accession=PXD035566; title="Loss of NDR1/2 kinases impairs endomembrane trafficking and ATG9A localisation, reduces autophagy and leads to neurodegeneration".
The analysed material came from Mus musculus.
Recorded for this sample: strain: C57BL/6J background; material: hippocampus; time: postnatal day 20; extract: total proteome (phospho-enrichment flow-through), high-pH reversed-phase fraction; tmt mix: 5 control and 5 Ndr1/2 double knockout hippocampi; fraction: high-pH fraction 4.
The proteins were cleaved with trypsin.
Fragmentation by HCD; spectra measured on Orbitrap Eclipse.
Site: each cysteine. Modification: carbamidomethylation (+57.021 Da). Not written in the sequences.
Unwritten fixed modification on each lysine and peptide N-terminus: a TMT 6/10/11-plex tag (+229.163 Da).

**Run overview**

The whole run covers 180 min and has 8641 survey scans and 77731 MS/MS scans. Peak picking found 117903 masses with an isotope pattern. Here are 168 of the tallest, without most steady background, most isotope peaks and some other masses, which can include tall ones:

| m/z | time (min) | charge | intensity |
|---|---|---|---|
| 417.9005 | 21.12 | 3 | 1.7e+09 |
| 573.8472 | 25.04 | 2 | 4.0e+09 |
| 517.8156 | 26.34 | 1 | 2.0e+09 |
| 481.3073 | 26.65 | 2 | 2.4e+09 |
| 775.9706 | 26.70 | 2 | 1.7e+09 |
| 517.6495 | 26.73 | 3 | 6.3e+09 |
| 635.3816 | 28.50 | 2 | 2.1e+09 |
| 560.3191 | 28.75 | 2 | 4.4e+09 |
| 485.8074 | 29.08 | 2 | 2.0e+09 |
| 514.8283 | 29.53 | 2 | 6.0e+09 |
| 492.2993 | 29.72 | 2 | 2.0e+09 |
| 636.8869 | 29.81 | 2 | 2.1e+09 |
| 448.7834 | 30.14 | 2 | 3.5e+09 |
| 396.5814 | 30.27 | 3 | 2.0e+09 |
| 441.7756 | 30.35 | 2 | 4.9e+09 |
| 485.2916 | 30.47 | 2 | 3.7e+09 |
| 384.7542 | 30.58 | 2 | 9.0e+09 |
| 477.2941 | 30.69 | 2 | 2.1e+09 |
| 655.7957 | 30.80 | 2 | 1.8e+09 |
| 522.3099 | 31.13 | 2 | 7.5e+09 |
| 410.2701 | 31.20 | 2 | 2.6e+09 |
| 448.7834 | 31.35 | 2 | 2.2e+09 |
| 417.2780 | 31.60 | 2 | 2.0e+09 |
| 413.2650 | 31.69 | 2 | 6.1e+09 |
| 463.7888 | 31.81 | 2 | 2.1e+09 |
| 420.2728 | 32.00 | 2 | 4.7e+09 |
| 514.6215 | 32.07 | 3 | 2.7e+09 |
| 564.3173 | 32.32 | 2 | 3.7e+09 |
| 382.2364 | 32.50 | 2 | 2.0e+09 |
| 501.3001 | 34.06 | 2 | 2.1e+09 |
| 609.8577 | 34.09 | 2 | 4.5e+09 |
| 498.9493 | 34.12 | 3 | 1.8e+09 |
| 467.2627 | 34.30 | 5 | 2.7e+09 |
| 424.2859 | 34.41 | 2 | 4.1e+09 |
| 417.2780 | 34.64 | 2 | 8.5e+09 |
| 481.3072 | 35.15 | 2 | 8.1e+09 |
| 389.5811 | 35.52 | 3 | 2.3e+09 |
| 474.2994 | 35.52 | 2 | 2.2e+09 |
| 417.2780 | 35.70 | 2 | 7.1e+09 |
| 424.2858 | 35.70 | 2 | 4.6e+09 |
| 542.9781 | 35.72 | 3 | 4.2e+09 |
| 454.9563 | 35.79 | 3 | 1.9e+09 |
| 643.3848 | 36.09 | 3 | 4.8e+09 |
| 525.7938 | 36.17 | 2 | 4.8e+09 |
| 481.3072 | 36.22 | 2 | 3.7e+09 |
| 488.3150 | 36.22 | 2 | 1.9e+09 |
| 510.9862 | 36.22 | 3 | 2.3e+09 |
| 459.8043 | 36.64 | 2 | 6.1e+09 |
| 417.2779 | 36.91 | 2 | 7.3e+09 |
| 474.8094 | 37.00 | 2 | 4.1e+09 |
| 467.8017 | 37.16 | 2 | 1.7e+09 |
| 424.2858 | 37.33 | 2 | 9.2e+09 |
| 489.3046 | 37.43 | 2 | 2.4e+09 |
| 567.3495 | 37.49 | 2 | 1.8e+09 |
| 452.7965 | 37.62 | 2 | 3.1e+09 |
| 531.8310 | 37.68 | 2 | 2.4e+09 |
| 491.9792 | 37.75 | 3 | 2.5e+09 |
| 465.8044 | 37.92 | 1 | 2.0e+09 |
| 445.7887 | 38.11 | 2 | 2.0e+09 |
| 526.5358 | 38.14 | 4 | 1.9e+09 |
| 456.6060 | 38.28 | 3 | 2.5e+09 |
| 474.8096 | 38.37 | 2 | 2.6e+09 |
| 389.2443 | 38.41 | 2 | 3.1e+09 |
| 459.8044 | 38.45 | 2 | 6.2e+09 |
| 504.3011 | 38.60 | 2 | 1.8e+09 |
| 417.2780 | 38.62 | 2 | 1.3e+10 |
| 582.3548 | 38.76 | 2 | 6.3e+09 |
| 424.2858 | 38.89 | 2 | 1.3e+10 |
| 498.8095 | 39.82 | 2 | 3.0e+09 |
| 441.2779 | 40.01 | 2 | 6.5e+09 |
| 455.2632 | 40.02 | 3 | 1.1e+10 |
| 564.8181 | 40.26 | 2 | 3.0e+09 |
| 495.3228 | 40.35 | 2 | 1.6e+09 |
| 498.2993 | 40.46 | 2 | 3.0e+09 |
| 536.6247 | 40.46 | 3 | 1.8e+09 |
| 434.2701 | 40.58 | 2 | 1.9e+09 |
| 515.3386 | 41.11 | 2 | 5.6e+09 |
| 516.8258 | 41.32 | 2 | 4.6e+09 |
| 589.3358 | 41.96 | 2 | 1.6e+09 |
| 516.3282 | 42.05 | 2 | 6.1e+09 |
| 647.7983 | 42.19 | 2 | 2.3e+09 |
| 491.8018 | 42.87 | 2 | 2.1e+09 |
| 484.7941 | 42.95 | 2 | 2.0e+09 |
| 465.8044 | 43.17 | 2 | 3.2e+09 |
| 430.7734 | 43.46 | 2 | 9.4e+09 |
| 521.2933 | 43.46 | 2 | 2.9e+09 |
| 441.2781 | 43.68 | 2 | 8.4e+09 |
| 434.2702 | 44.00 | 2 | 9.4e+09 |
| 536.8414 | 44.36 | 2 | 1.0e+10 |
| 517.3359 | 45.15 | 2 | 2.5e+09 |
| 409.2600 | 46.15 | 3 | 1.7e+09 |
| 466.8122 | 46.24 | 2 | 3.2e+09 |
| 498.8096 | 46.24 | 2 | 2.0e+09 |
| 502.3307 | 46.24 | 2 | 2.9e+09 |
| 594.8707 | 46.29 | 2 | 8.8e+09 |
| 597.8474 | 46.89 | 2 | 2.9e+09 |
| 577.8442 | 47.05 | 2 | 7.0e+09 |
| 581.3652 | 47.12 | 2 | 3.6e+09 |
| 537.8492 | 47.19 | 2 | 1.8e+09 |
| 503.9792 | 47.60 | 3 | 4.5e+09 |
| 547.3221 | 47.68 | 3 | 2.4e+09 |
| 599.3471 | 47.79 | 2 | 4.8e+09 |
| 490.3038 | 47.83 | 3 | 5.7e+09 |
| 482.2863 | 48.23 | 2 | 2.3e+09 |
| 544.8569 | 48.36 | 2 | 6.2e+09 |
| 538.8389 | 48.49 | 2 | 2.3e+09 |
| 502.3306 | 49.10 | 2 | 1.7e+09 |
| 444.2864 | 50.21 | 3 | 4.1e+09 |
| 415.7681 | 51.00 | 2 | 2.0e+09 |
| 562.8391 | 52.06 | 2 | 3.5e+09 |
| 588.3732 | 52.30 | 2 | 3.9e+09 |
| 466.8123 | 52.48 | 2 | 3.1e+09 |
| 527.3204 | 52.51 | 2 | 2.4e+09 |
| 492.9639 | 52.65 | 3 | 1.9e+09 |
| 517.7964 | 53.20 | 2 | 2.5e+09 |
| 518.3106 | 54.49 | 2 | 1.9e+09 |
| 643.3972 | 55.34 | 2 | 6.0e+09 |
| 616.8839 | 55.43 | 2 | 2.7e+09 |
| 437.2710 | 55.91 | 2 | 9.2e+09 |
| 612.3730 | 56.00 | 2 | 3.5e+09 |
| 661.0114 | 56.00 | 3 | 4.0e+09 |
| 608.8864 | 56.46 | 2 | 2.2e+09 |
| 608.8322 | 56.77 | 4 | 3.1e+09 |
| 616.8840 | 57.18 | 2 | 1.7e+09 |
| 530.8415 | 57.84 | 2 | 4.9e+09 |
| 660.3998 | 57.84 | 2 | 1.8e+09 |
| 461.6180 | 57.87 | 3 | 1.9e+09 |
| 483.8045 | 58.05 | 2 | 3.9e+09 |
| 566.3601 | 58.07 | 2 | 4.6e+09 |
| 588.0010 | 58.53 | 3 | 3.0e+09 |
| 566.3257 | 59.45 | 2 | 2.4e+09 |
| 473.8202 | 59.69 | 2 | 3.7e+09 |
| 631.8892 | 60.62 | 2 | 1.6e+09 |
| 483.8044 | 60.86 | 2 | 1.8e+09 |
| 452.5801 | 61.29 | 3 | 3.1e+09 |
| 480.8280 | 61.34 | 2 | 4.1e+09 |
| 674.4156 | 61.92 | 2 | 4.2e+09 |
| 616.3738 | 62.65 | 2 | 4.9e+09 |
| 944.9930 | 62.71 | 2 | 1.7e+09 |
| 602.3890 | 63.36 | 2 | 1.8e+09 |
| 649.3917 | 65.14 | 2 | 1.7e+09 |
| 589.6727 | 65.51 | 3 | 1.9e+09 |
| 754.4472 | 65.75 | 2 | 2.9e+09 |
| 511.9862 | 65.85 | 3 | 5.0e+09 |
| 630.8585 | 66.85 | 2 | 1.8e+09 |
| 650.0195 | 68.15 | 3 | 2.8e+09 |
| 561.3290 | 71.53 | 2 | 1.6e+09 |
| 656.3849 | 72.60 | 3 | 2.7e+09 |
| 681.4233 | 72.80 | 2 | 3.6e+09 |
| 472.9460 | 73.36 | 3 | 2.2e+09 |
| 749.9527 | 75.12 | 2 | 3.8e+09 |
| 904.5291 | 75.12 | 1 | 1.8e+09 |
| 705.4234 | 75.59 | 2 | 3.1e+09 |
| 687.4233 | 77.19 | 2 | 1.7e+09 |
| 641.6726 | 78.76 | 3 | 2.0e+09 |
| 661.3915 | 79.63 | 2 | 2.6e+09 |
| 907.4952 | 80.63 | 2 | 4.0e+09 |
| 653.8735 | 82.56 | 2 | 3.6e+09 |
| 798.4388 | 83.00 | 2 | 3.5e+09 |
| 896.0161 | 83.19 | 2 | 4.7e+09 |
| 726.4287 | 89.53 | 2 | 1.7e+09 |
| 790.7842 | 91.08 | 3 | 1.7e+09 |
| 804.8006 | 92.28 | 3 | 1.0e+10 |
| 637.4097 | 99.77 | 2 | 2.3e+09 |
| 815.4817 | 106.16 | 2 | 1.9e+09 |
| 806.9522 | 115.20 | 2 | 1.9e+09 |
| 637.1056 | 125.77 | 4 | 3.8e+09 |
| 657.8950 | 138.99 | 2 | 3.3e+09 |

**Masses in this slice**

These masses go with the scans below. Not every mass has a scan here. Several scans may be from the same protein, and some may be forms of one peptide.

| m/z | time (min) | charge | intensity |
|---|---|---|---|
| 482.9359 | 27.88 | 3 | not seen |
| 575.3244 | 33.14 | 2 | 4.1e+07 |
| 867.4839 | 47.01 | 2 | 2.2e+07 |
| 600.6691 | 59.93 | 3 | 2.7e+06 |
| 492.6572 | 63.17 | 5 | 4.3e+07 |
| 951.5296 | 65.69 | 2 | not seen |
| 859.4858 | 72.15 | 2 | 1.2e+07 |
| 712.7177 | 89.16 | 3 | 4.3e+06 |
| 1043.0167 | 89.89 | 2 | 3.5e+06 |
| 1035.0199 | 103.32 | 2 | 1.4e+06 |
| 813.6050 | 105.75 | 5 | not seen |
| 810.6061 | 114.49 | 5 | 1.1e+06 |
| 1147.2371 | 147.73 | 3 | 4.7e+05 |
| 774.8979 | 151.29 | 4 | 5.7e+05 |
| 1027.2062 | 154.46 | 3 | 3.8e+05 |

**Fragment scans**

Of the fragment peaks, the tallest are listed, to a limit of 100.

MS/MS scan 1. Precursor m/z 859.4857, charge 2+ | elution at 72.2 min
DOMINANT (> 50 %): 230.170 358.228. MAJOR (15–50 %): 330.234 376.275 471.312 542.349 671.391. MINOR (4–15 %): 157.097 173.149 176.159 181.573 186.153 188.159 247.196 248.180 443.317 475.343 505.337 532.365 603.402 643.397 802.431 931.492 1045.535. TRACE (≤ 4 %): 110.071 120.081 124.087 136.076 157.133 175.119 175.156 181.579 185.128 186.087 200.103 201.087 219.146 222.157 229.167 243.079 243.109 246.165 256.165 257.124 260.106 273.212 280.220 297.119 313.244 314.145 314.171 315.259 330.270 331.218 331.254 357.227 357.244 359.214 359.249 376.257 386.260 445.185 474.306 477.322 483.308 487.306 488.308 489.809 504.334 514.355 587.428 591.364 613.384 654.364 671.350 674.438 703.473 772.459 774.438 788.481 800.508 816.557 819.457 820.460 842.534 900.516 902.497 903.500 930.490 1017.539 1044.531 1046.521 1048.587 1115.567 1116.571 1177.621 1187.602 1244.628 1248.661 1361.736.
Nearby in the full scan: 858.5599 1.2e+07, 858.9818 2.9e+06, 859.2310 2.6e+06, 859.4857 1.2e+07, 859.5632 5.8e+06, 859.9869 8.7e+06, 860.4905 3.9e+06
Peak identities:
376.275,y1 +K
475.343,y2 +V
532.365,y3 +G
603.402,y4 +A
674.438,y5 +A
788.481,y6 +N
358.228,b1 +Q
471.312,b2 +L
542.349,b3 +A
671.391,b4 +E
802.431,b5 +M
930.490,b6 +Q
1044.531,b7 +N
1115.567,b8 +A
359.249,y1-NH3
654.364,b4-NH3
330.234,a1
443.317,a2
514.355,a3
643.397,a4
774.438,a5
902.497,a6
157.097,GV internal
157.133,LA-CO internal
185.128,LA internal
186.087,NA internal
200.103,AAG internal
201.087,AE internal
243.109,QN internal
257.124,NAA internal
260.106,MQ internal
314.145,QNA internal
314.171,LAE internal
445.185,MQNA internal
230.170,whole tag
Proposed sequence: QLAEMQNAAGVK
ID confidence: high, 99%

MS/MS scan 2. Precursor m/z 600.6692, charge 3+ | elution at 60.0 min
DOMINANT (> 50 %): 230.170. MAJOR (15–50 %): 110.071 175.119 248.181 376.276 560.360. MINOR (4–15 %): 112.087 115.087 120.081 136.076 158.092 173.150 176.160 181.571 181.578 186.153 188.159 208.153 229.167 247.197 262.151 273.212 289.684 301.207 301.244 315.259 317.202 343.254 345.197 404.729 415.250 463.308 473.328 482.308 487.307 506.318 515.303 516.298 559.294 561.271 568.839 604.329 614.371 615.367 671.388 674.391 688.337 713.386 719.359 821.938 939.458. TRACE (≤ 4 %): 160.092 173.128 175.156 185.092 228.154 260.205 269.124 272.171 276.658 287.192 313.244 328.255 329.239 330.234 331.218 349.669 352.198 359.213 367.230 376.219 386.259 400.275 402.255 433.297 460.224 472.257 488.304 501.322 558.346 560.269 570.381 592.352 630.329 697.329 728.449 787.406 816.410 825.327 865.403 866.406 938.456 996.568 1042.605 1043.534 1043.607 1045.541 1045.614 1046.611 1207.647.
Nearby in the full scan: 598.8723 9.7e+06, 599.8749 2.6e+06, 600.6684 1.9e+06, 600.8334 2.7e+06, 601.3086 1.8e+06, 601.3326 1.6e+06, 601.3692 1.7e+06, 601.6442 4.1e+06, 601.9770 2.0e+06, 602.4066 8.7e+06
Peak identities:
175.119,y1 +R
559.294,y5
688.337,y6 +E
787.406,y7 +V
472.257,y8 2+ +R
301.207,b1 +A
415.250,b2 +N
516.298,b3 +T
615.367,b4 +V
728.449,b5 +L
158.092,y1-NH3
996.568,b7-NH3
273.212,a1
488.304,a3
112.087,imm(R-NH3)
230.170,whole tag
Proposed sequence: ANTVLERVEGAQQR
ID confidence: fairly high, 90%

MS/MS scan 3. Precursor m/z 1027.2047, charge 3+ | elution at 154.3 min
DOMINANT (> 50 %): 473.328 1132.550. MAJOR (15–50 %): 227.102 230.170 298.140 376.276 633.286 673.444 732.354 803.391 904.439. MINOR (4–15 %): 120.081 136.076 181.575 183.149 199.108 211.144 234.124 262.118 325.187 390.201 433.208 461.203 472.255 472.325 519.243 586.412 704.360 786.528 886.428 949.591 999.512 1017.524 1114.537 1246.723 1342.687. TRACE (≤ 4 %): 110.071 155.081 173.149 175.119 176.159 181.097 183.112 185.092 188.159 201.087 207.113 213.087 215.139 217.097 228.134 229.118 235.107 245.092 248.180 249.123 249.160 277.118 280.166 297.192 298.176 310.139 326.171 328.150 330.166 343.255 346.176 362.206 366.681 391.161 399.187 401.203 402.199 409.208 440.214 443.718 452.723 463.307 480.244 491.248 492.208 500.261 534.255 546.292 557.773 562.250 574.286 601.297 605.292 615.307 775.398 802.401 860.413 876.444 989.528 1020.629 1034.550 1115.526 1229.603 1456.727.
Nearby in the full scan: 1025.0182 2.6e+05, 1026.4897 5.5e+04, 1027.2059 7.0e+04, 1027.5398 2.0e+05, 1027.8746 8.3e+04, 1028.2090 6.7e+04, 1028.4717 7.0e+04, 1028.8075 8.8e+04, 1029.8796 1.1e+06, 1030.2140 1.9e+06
Peak identities:
376.276,y1 +K
473.328,y2 +P
586.412,y3 +L
673.444,y4 +S
786.528,y5 +I
949.591,y6 +Y
1020.629,y7 +A
1246.723,y9 +PE
390.201,b1 +C
519.243,b2 +E
633.286,b3 +N
732.354,b4 +V
803.391,b5 +A
904.439,b6 +T
1017.524,b7 +L
1132.550,b8 +D
1229.603,b9 +P
1342.687,b10 +I
1456.727,b11 +N
886.428,b6-H2O
999.512,b7-H2O
1114.537,b8-H2O
1115.526,b8-NH3
362.206,a1
491.248,a2
605.292,a3
704.360,a4
775.398,a5
876.444,a6
989.528,a7
181.097,TP-H2O internal
183.149,PI-CO internal
185.092,DP-CO internal
199.108,TP internal
201.087,EA internal
207.113,AY-CO internal
211.144,PI internal
213.087,DP internal
215.139,TL internal
227.102,PE internal
228.134,IN internal
229.118,LD internal
234.124,NF-CO internal
235.107,AY internal
249.123,FE-CO internal
262.118,NF internal
277.118,FE internal
280.166,SLP-H2O internal
298.140,PEA internal
298.176,SLP internal
310.139,ETP-H2O internal
325.187,PIN internal
326.171,LDP internal
328.150,ETP internal
330.166,TLD internal
391.161,NFE internal
399.187,TPEA internal
401.203,ATLD internal
440.214,DPIN internal
461.203,PEAY internal
472.255,PINF internal
492.208,NFET internal
574.286,PEAYI internal
601.297,PINFE internal
120.081,imm(F)
136.076,imm(Y)
230.170,whole tag
Proposed sequence: CENVATLDPINFETPEAYISLPK
ID confidence: high, 99%

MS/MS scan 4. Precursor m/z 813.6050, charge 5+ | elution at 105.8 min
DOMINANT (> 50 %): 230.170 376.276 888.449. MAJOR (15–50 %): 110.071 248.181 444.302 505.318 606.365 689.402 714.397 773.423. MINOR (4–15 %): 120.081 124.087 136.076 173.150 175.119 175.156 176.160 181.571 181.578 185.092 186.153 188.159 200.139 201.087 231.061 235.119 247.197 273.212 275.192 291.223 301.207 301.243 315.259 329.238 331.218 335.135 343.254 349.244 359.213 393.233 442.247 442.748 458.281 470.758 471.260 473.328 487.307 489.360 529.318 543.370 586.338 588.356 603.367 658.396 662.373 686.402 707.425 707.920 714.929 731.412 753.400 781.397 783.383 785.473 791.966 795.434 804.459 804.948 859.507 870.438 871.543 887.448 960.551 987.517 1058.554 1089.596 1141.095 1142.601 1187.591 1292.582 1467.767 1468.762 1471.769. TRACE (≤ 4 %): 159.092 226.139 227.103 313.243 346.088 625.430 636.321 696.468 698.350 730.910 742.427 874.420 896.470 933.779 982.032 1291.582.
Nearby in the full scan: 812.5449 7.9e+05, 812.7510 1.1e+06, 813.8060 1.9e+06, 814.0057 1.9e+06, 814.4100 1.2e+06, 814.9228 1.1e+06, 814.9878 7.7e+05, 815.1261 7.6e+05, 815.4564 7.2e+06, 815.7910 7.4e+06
Peak identities:
376.276,y1 +K
505.318,y2 +E
606.365,y3 +T
753.400,y4 +M(+15.99)
343.254,b1 +L
444.302,b2 +T
543.370,b3 +V
658.396,b4 +D
773.423,b5 +D
888.449,b6 +D
987.517,b7 +V
1058.554,b8 +A
1187.591,b9 +E
487.307,y2-H2O
588.356,y3-H2O
689.402,y4-CH4SO
859.507,y6-CH4SO
960.551,y7-CH4SO
1089.596,y8-CH4SO
870.438,b6-H2O
315.259,a1
201.087,AE internal
231.061,DD internal
346.088,DDD internal
110.071,imm(H)
120.081,imm(F)
230.170,whole tag
Proposed sequence: LTVDDDVAEGTM(+15.99)VGDHTRLEFHNIETGIM(+15.99)TEK
ID confidence: fairly high, 90%

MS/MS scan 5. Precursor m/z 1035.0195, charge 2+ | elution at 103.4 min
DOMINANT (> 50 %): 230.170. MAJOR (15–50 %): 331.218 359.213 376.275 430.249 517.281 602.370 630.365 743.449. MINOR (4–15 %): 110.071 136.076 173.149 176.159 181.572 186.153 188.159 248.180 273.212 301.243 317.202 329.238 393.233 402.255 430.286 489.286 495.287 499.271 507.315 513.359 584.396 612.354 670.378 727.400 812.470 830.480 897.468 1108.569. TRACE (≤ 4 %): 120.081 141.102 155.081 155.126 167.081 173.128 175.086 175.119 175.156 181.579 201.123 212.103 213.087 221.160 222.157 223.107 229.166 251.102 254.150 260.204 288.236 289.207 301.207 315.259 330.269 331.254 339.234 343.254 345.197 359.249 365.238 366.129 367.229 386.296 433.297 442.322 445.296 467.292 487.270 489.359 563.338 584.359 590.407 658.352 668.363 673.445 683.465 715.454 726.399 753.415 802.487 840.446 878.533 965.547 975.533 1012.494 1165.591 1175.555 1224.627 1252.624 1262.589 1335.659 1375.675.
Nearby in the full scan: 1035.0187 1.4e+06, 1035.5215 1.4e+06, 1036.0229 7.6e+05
Peak identities:
376.275,y1 +K
507.315,y2 +M
670.378,y3 +Y
359.213,b1 +E
430.249,b2 +A
517.281,b3 +S
630.365,b4 +I
743.449,b5 +L
830.480,b6 +S
1108.569,b8 +YD
1165.591,b9 +G
1252.624,b10 +S
359.249,y1-NH3
753.415,y4-CH4SO
840.446,y5-CH4SO
897.468,y6-CH4SO
1012.494,y7-CH4SO
1175.555,y8-CH4SO
1262.589,y9-CH4SO
1375.675,y10-CH4SO
499.271,b3-H2O
612.354,b4-H2O
812.470,b6-H2O
975.533,b7-H2O
1335.659,b11-CH4SO
331.218,a1
402.255,a2
489.286,a3
602.370,a4
715.454,a5
802.487,a6
1224.627,a10
173.128,SI-CO internal
201.123,SI internal
223.107,SY-CO internal
251.102,SY internal
366.129,SYD internal
136.076,imm(Y)
230.170,whole tag
Proposed sequence: EASILSYDGSM(+15.99)YMK
ID confidence: high, 99%

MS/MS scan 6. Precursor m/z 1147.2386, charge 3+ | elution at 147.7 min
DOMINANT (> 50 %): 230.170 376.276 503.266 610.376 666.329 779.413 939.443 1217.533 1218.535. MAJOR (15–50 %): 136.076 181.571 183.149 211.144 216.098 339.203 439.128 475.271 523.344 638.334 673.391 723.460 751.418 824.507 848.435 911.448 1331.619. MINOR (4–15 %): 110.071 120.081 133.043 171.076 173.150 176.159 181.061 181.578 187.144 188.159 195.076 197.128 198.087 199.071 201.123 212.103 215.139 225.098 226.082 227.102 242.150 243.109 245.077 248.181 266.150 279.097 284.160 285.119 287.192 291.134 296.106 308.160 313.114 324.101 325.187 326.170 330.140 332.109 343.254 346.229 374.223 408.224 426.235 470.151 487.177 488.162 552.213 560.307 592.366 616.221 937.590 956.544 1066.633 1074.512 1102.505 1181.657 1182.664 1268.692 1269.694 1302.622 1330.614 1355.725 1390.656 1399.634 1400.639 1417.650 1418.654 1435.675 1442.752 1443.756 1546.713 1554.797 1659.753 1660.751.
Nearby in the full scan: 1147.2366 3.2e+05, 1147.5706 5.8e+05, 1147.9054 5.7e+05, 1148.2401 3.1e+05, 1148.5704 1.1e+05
Peak identities:
376.276,y1 +K
523.344,y2 +F
610.376,y3 +S
723.460,y4 +L
824.507,y5 +T
937.590,y6 +I
1066.633,y7 +E
1181.657,y8 +D
1268.692,y9 +S
1355.725,y10 +S
1442.752,y11 +S
287.192,b1 +G
374.223,b2 +S
503.266,b3 +E
666.329,b4 +Y
779.413,b5 +L
939.443,b6 +C
1102.505,b7 +Y
1217.533,b8 +D
1330.614,b9 +L
1417.650,b10 +S
1659.753,b12 +QN
592.366,y3-H2O
1399.634,b10-H2O
346.229,a2
475.271,a3
638.334,a4
751.418,a5
911.448,a6
1074.512,a7
1302.622,a9
183.149,PI-CO internal
187.144,IT-CO internal
197.128,IT-H2O internal
198.087,SQ-H2O internal
201.123,LS internal
211.144,PI internal
212.103,NP internal
215.139,IT internal
216.098,SQ internal
242.150,IQ internal
243.109,QN internal
245.077,DE internal
279.097,YD internal
296.106,CY-CO internal
324.101,CY internal
325.187,NPI internal
330.140,SQN internal
332.109,SDE internal
339.203,PIQ internal
426.235,PIQS internal
439.128,CYD internal
552.213,LCYD internal
120.081,imm(F)
133.043,imm(C(cam))
136.076,imm(Y)
230.170,whole tag
1182.664,y8 isotope
1218.535,b8 isotope
1269.694,y9 isotope
1331.619,b9 isotope
1400.639,b10-H2O isotope
1418.654,b10 isotope
1443.756,y11 isotope
1660.751,b12 isotope
Proposed sequence: GSEYLCYDLSQNPIQSSSDEITLSFK
ID confidence: high, 99%

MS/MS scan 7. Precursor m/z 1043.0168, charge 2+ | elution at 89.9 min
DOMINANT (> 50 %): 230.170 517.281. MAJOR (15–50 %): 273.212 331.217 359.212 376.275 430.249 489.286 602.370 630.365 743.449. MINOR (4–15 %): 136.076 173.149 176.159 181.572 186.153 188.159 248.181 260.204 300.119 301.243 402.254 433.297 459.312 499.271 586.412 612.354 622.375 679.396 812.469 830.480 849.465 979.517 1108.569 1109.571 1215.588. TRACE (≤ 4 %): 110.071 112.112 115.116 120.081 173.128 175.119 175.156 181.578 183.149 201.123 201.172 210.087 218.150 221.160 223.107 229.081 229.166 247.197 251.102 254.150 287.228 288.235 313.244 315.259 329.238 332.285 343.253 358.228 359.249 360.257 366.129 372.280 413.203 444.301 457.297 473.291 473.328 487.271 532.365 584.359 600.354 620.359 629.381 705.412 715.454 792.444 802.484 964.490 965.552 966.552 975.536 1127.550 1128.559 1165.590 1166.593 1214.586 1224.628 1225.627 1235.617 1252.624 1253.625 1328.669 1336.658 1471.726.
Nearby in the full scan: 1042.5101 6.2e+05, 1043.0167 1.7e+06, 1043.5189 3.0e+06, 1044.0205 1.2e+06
Compared with scan 5, the neutral mass is about 15.99 Da heavier. The peaks in common include that scan's b3, b4, b5, b6, b8, b9, b10 and y1.
Peak identities:
376.275,y1 +K
359.212,b1 +E
430.249,b2 +A
517.281,b3 +S
630.365,b4 +I
743.449,b5 +L
830.480,b6 +S
1108.569,b8 +YD
1165.590,b9 +G
1252.624,b10 +S
359.249,y1-NH3
459.312,y2-CH4SO
622.375,y3-CH4SO
499.271,b3-H2O
612.354,b4-H2O
812.469,b6-H2O
975.536,b7-H2O
331.217,a1
402.254,a2
489.286,a3
602.370,a4
715.454,a5
802.484,a6
1224.628,a10
173.128,SI-CO internal
201.123,SI internal
223.107,SY-CO internal
251.102,SY internal
366.129,SYD internal
136.076,imm(Y)
230.170,whole tag
1109.571,b8 isotope
1225.627,a10 isotope
Proposed sequence: EASILSYDGSM(+15.99)YM(+15.99)K
ID confidence: high, 99%

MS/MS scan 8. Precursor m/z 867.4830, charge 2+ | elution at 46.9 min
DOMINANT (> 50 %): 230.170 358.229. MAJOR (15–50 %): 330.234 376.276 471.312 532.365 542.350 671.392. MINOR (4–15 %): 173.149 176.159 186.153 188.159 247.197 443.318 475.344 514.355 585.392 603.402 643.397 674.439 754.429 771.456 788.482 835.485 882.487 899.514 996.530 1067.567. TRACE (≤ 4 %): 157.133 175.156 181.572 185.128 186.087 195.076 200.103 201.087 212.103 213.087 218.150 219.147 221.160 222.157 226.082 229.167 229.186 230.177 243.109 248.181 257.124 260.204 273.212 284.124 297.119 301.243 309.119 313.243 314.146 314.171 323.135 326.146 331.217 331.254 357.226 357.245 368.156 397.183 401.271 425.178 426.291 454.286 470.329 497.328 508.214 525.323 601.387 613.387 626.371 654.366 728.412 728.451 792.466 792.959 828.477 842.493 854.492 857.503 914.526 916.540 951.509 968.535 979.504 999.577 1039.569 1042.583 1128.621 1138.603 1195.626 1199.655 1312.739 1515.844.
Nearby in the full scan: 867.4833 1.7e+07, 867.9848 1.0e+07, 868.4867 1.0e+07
Compared with scan 1, this peptide measures about 15.99 Da heavier. Shared peaks include scan 1's b3, b4, y1, y2, y3, y4, y5 and y6.
Peak identities:
376.276,y1 +K
475.344,y2 +V
532.365,y3 +G
603.402,y4 +A
674.439,y5 +A
788.482,y6 +N
916.540,y7 +Q
358.229,b1 +Q
471.312,b2 +L
542.350,b3 +A
671.392,b4 +E
585.392,y4-H2O
771.456,y6-NH3
899.514,y7-NH3
999.577,y8-CH4SO
1128.621,y9-CH4SO
1199.655,y10-CH4SO
1312.739,y11-CH4SO
454.286,b2-NH3
525.323,b3-NH3
654.366,b4-NH3
754.429,b5-CH4SO
882.487,b6-CH4SO
996.530,b7-CH4SO
1067.567,b8-CH4SO
1138.603,b9-CH4SO
1195.626,b10-CH4SO
330.234,a1
443.318,a2
514.355,a3
643.397,a4
835.485,parent-CH4SO 2+
157.133,LA-CO internal
185.128,LA internal
186.087,NA internal
200.103,AAG internal
201.087,AE internal
243.109,QN internal
257.124,NAA internal
314.146,QNA internal
314.171,LAE internal
230.170,whole tag
Proposed sequence: QLAEM(+15.99)QNAAGVK
ID confidence: high, 99%

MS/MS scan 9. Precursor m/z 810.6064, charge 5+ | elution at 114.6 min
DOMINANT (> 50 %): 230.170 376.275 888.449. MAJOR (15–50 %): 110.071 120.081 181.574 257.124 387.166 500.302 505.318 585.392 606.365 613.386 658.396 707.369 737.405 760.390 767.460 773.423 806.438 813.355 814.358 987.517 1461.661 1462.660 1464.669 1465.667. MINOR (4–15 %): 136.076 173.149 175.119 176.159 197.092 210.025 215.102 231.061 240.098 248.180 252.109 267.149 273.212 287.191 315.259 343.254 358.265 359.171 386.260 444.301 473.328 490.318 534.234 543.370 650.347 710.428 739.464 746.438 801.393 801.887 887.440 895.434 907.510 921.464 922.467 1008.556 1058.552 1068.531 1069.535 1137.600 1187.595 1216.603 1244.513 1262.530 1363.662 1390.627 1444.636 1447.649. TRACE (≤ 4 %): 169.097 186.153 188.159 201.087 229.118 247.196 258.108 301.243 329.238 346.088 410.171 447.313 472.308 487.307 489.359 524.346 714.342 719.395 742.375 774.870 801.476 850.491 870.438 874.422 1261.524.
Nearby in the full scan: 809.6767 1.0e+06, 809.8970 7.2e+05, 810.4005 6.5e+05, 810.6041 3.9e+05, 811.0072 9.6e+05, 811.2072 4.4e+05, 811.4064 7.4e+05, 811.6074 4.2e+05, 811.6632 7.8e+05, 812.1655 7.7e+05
Peak identities:
376.275,y1 +K
505.318,y2 +E
606.365,y3 +T
737.405,y4 +M
850.491,y5 +I
907.510,y6 +G
1008.556,y7 +T
1137.600,y8 +E
343.254,b1 +L
444.301,b2 +T
543.370,b3 +V
658.396,b4 +D
773.423,b5 +D
888.449,b6 +D
987.517,b7 +V
1058.552,b8 +A
1187.595,b9 +E
895.434,b22 3+
358.265,y1-H2O
487.307,y2-H2O
719.395,y4-H2O
870.438,b6-H2O
315.259,a1
240.098,AEG-H2O internal
258.108,AEG internal
346.088,DDD internal
110.071,imm(H)
120.081,imm(F)
230.170,whole tag
Proposed sequence: LTVDDDVAEGTM(+15.99)VGDHTRLEFHNIETGIMTEK as its M+1 isotope
ID confidence: fairly high, 85%
Runners-up: LTVDDDVAEGTMVGDH(+15.99)TRLEFHNIETGIMTEK as its M+1 isotope (very low, 5%); LTVDDDVAEGTMVGDHTRLEFH(+15.99)NIETGIMTEK as its M+1 isotope (very low, 5%)

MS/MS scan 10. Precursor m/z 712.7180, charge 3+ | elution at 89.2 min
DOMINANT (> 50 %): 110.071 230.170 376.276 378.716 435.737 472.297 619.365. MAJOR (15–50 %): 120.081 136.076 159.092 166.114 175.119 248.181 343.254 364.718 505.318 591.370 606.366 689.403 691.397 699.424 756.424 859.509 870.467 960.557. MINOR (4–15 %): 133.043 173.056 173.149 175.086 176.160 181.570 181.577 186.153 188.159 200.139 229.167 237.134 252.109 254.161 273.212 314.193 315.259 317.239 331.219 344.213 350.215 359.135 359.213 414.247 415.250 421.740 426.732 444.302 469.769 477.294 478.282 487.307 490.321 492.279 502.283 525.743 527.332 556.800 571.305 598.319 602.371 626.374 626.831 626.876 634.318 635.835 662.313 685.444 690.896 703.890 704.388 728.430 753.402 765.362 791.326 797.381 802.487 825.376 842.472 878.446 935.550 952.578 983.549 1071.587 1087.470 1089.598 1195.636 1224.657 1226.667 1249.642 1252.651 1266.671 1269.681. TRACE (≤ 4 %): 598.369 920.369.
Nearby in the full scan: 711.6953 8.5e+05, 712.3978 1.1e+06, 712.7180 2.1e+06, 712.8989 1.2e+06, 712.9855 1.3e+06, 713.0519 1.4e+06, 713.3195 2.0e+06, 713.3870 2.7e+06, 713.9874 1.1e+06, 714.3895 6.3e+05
Against scan 4, the neutral mass is about 1927.86 Da lighter. Shared peaks include scan 4's b1, y1, y2, y3 and y4.
Peak identities:
376.276,y1 +K
505.318,y2 +E
606.366,y3 +T
753.402,y4 +M(+15.99)
1266.671,y9
343.254,b1 +L
472.297,b2 +E
619.365,b3 +F
756.424,b4 +H
378.716,b4 2+
870.467,b5 +N
435.737,b5 2+
983.549,b6 +I
492.279,b6 2+
556.800,b7 2+ +E
635.835,b9 2+ +TG
487.307,y2-H2O
689.403,y4-CH4SO
802.487,y5-CH4SO
859.509,y6-CH4SO
960.557,y7-CH4SO
1089.598,y8-CH4SO
426.732,b5-H2O 2+
1195.636,b8-H2O
598.319,b8-H2O 2+
1252.651,b9-H2O
626.831,b9-H2O 2+
315.259,a1
444.302,a2
591.370,a3
728.430,a4
842.472,a5
252.109,HN internal
110.071,imm(H)
120.081,imm(F)
230.170,whole tag
Proposed sequence: LEFHNIETGIM(+15.99)TEK
ID confidence: high, 99%

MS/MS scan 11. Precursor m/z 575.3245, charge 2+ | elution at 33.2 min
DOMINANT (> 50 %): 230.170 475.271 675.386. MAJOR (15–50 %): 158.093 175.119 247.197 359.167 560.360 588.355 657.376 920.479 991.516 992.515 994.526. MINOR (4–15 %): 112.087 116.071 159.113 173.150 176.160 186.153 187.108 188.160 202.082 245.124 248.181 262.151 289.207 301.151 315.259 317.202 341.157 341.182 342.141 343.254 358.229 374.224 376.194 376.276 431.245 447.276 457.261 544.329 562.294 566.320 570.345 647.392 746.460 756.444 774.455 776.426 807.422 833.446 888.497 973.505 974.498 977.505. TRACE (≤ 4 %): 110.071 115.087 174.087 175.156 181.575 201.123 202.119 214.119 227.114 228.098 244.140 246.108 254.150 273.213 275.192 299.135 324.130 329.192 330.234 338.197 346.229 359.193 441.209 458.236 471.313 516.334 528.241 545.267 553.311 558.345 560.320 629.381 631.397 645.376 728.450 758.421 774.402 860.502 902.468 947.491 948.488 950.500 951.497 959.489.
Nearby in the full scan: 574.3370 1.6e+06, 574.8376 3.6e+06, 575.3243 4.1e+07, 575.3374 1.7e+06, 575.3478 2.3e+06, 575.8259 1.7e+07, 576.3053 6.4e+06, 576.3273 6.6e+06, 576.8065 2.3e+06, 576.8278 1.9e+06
Peak identities:
175.119,y1 +R
262.151,y2 +S
376.194,y3 +N
562.294,y5 +SV
776.426,y7 +TI
833.446,y8 +G
317.202,b1 +S
374.224,b2 +G
475.271,b3 +T
588.355,b4 +I
675.386,b5 +S
774.455,b6 +V
888.497,b7 +N
158.093,y1-NH3
244.140,y2-H2O
245.124,y2-NH3
359.167,y3-NH3
458.236,y4-NH3
545.267,y5-NH3
758.421,y7-H2O
457.261,b3-H2O
570.345,b4-H2O
657.376,b5-H2O
756.444,b6-H2O
289.207,a1
346.229,a2
447.276,a3
560.360,a4
647.392,a5
746.460,a6
860.502,a7
566.320,parent-H2O 2+
159.113,SV-CO internal
174.087,NS-CO internal
187.108,SV internal
201.123,IS internal
202.082,NS internal
214.119,VN internal
301.151,SVN internal
359.193,GTIS internal
112.087,imm(R-NH3)
230.170,whole tag
Proposed sequence: SGTISVNSR
ID confidence: high, 99%

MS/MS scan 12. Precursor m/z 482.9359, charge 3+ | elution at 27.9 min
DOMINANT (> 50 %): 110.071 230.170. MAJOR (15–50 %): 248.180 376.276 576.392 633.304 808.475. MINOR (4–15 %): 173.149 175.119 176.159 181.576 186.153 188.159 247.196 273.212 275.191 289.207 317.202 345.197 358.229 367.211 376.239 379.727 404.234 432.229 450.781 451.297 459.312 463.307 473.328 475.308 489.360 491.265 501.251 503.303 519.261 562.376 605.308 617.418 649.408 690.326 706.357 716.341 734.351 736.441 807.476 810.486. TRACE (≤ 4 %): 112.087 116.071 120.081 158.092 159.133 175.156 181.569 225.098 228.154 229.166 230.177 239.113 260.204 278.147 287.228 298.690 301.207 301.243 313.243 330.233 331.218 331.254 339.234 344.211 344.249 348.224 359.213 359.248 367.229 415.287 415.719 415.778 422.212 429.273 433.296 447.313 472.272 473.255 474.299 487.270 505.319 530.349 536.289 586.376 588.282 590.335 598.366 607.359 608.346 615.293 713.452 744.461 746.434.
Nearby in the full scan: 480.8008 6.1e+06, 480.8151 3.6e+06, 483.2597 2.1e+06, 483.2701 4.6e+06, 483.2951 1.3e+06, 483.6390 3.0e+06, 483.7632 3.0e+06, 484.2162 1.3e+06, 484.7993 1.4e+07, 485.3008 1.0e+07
Peak identities:
376.276,y1 +K
489.360,y2 +L
576.392,y3 +S
713.452,y4 +H
345.197,b1 +D
432.229,b2 +S
519.261,b3 +S
633.304,b4 +N
734.351,b5 +T
359.248,y1-NH3
348.224,y4-H2O 2+
501.251,b3-H2O
615.293,b4-H2O
716.341,b5-H2O
317.202,a1
404.234,a2
491.265,a3
605.308,a4
706.357,a5
110.071,imm(H)
230.170,whole tag
Proposed sequence: DSSNTHSLK
ID confidence: high, 99%

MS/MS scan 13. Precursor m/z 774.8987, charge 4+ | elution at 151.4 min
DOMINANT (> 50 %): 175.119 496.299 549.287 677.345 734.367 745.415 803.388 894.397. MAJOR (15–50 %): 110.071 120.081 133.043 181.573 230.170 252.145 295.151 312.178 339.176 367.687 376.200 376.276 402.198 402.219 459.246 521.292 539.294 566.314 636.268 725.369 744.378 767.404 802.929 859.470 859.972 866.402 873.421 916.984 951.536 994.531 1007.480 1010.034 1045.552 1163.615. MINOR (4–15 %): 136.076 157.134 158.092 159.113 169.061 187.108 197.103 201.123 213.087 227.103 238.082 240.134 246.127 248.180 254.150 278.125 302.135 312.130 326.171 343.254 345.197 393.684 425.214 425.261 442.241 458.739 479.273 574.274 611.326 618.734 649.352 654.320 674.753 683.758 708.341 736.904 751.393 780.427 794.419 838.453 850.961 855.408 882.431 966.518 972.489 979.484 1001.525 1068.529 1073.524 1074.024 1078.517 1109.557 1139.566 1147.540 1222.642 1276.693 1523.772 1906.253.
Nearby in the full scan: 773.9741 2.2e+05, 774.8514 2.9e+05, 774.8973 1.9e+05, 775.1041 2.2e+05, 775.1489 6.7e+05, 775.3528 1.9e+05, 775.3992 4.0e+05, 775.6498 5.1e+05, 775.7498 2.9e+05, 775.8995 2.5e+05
Peak identities:
175.119,y1 +R
312.178,y2 +H
425.261,y3 +L
496.299,y4 +A
611.326,y5 +D
725.369,y6 +N
838.453,y7 +I
951.536,y8 +L
1163.615,y10 +PD
1276.693,y11 +L
745.415,y13 2+ +GR
802.929,y14 2+ +N(+0.98)
859.470,y15 2+ +L
916.984,y16 2+ +D
966.518,y17 2+ +V
1010.034,y18 2+ +S
1045.552,y19 2+ +A
345.197,b1 +D
402.219,b2 +G
549.287,b3 +F
677.345,b4 +Q
734.367,b5 +G
894.397,b6 +C
1007.480,b7 +L
1078.517,b8 +A
1073.524,b18 2+
158.092,y1-NH3
295.151,y2-NH3
479.273,y4-NH3
708.341,y6-NH3
736.904,y13-NH3 2+
794.419,y14-NH3 2+
850.961,y15-NH3 2+
1001.525,y18-NH3 2+
1147.540,b9-H2O
521.292,a3
649.352,a4
866.402,a6
979.484,a7
159.113,SV-CO internal
187.108,SV internal
213.087,PD internal
302.135,SVD internal
326.171,LPD internal
442.241,LN(+0.98)GR internal
110.071,imm(H)
120.081,imm(F)
133.043,imm(C(cam))
230.170,whole tag
859.972,y15 2+ isotope
1074.024,b18 2+ isotope
Proposed sequence: DGFQGCLASVDLN(+0.98)GRLPDLINDALHR
ID confidence: high, 99%

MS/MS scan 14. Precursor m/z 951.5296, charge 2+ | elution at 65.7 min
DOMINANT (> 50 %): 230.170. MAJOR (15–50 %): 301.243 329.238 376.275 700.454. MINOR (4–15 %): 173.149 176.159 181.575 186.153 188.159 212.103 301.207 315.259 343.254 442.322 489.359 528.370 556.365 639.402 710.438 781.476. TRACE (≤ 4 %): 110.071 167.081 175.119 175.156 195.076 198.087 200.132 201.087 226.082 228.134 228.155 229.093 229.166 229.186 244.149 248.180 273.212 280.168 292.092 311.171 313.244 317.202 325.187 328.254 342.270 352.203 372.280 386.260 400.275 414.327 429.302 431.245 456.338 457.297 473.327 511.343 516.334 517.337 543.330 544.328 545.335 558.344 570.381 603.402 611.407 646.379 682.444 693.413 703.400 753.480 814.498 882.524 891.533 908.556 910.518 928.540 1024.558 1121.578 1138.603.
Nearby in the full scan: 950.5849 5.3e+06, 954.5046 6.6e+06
Peak identities:
376.275,y1 +K
489.359,y2 +I
603.402,y3 +N
700.454,y4 +P
814.498,y5 +N
928.540,y6 +N
329.238,b1 +V
442.322,b2 +L
556.365,b3 +N
703.400,b4 +M(+15.99)
682.444,y4-H2O
639.402,b4-CH4SO
710.438,b5-CH4SO
781.476,b6-CH4SO
910.518,b7-CH4SO
1024.558,b8-CH4SO
1138.603,b9-CH4SO
301.243,a1
414.327,a2
528.370,a3
325.187,PNI internal
230.170,whole tag
Proposed sequence: VLNM(+15.99)AAENNPNIK
ID confidence: high, 99%

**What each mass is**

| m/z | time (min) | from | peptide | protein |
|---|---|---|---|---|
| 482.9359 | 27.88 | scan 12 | DSSNTHSLK | Nrxn3 |
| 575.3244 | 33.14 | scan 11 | SGTISVNSR | Nrxn3 |
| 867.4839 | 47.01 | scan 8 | QLAEM(+15.99)QNAAGVK | Nrxn3 |
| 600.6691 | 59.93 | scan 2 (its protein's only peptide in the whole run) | ANTVLERVEGAQQR | Tmem9 (rests on one peptide) |
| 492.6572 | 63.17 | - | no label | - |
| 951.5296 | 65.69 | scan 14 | VLNM(+15.99)AAENNPNIK | Nrxn3 |
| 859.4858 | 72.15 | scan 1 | QLAEMQNAAGVK | Nrxn3 |
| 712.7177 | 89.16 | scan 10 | LEFHNIETGIM(+15.99)TEK | Nrxn3 |
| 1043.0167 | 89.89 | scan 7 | EASILSYDGSM(+15.99)YM(+15.99)K | Nrxn3 |
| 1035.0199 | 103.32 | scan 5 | EASILSYDGSM(+15.99)YMK | Nrxn3 |
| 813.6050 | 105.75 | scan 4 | LTVDDDVAEGTM(+15.99)VGDHTRLEFHNIETGIM(+15.99)TEK | Nrxn3 |
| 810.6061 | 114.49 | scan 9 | LTVDDDVAEGTM(+15.99)VGDHTRLEFHNIETGIMTEK as its M+1 isotope (site uncertain) | Nrxn3 |
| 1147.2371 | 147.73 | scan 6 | GSEYLCYDLSQNPIQSSSDEITLSFK | Nrxn3 |
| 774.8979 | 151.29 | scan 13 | DGFQGCLASVDLN(+0.98)GRLPDLINDALHR | Nrxn3 |
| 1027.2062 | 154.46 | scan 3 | CENVATLDPINFETPEAYISLPK | Nrxn3 |

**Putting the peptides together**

- Scans 1, 3, 4, 5, 6, 7, 8, 9, 10, 11, 12, 13 and 14: 10 peptides of Neurexin-3 (Nrxn3, Q6P9K9). These scans cover residues 263-288, 440-462, 553-561, 625-636, 682-695, 790-821, 962-970, 1013-1038 and 1273-1285 of its 1571 residues.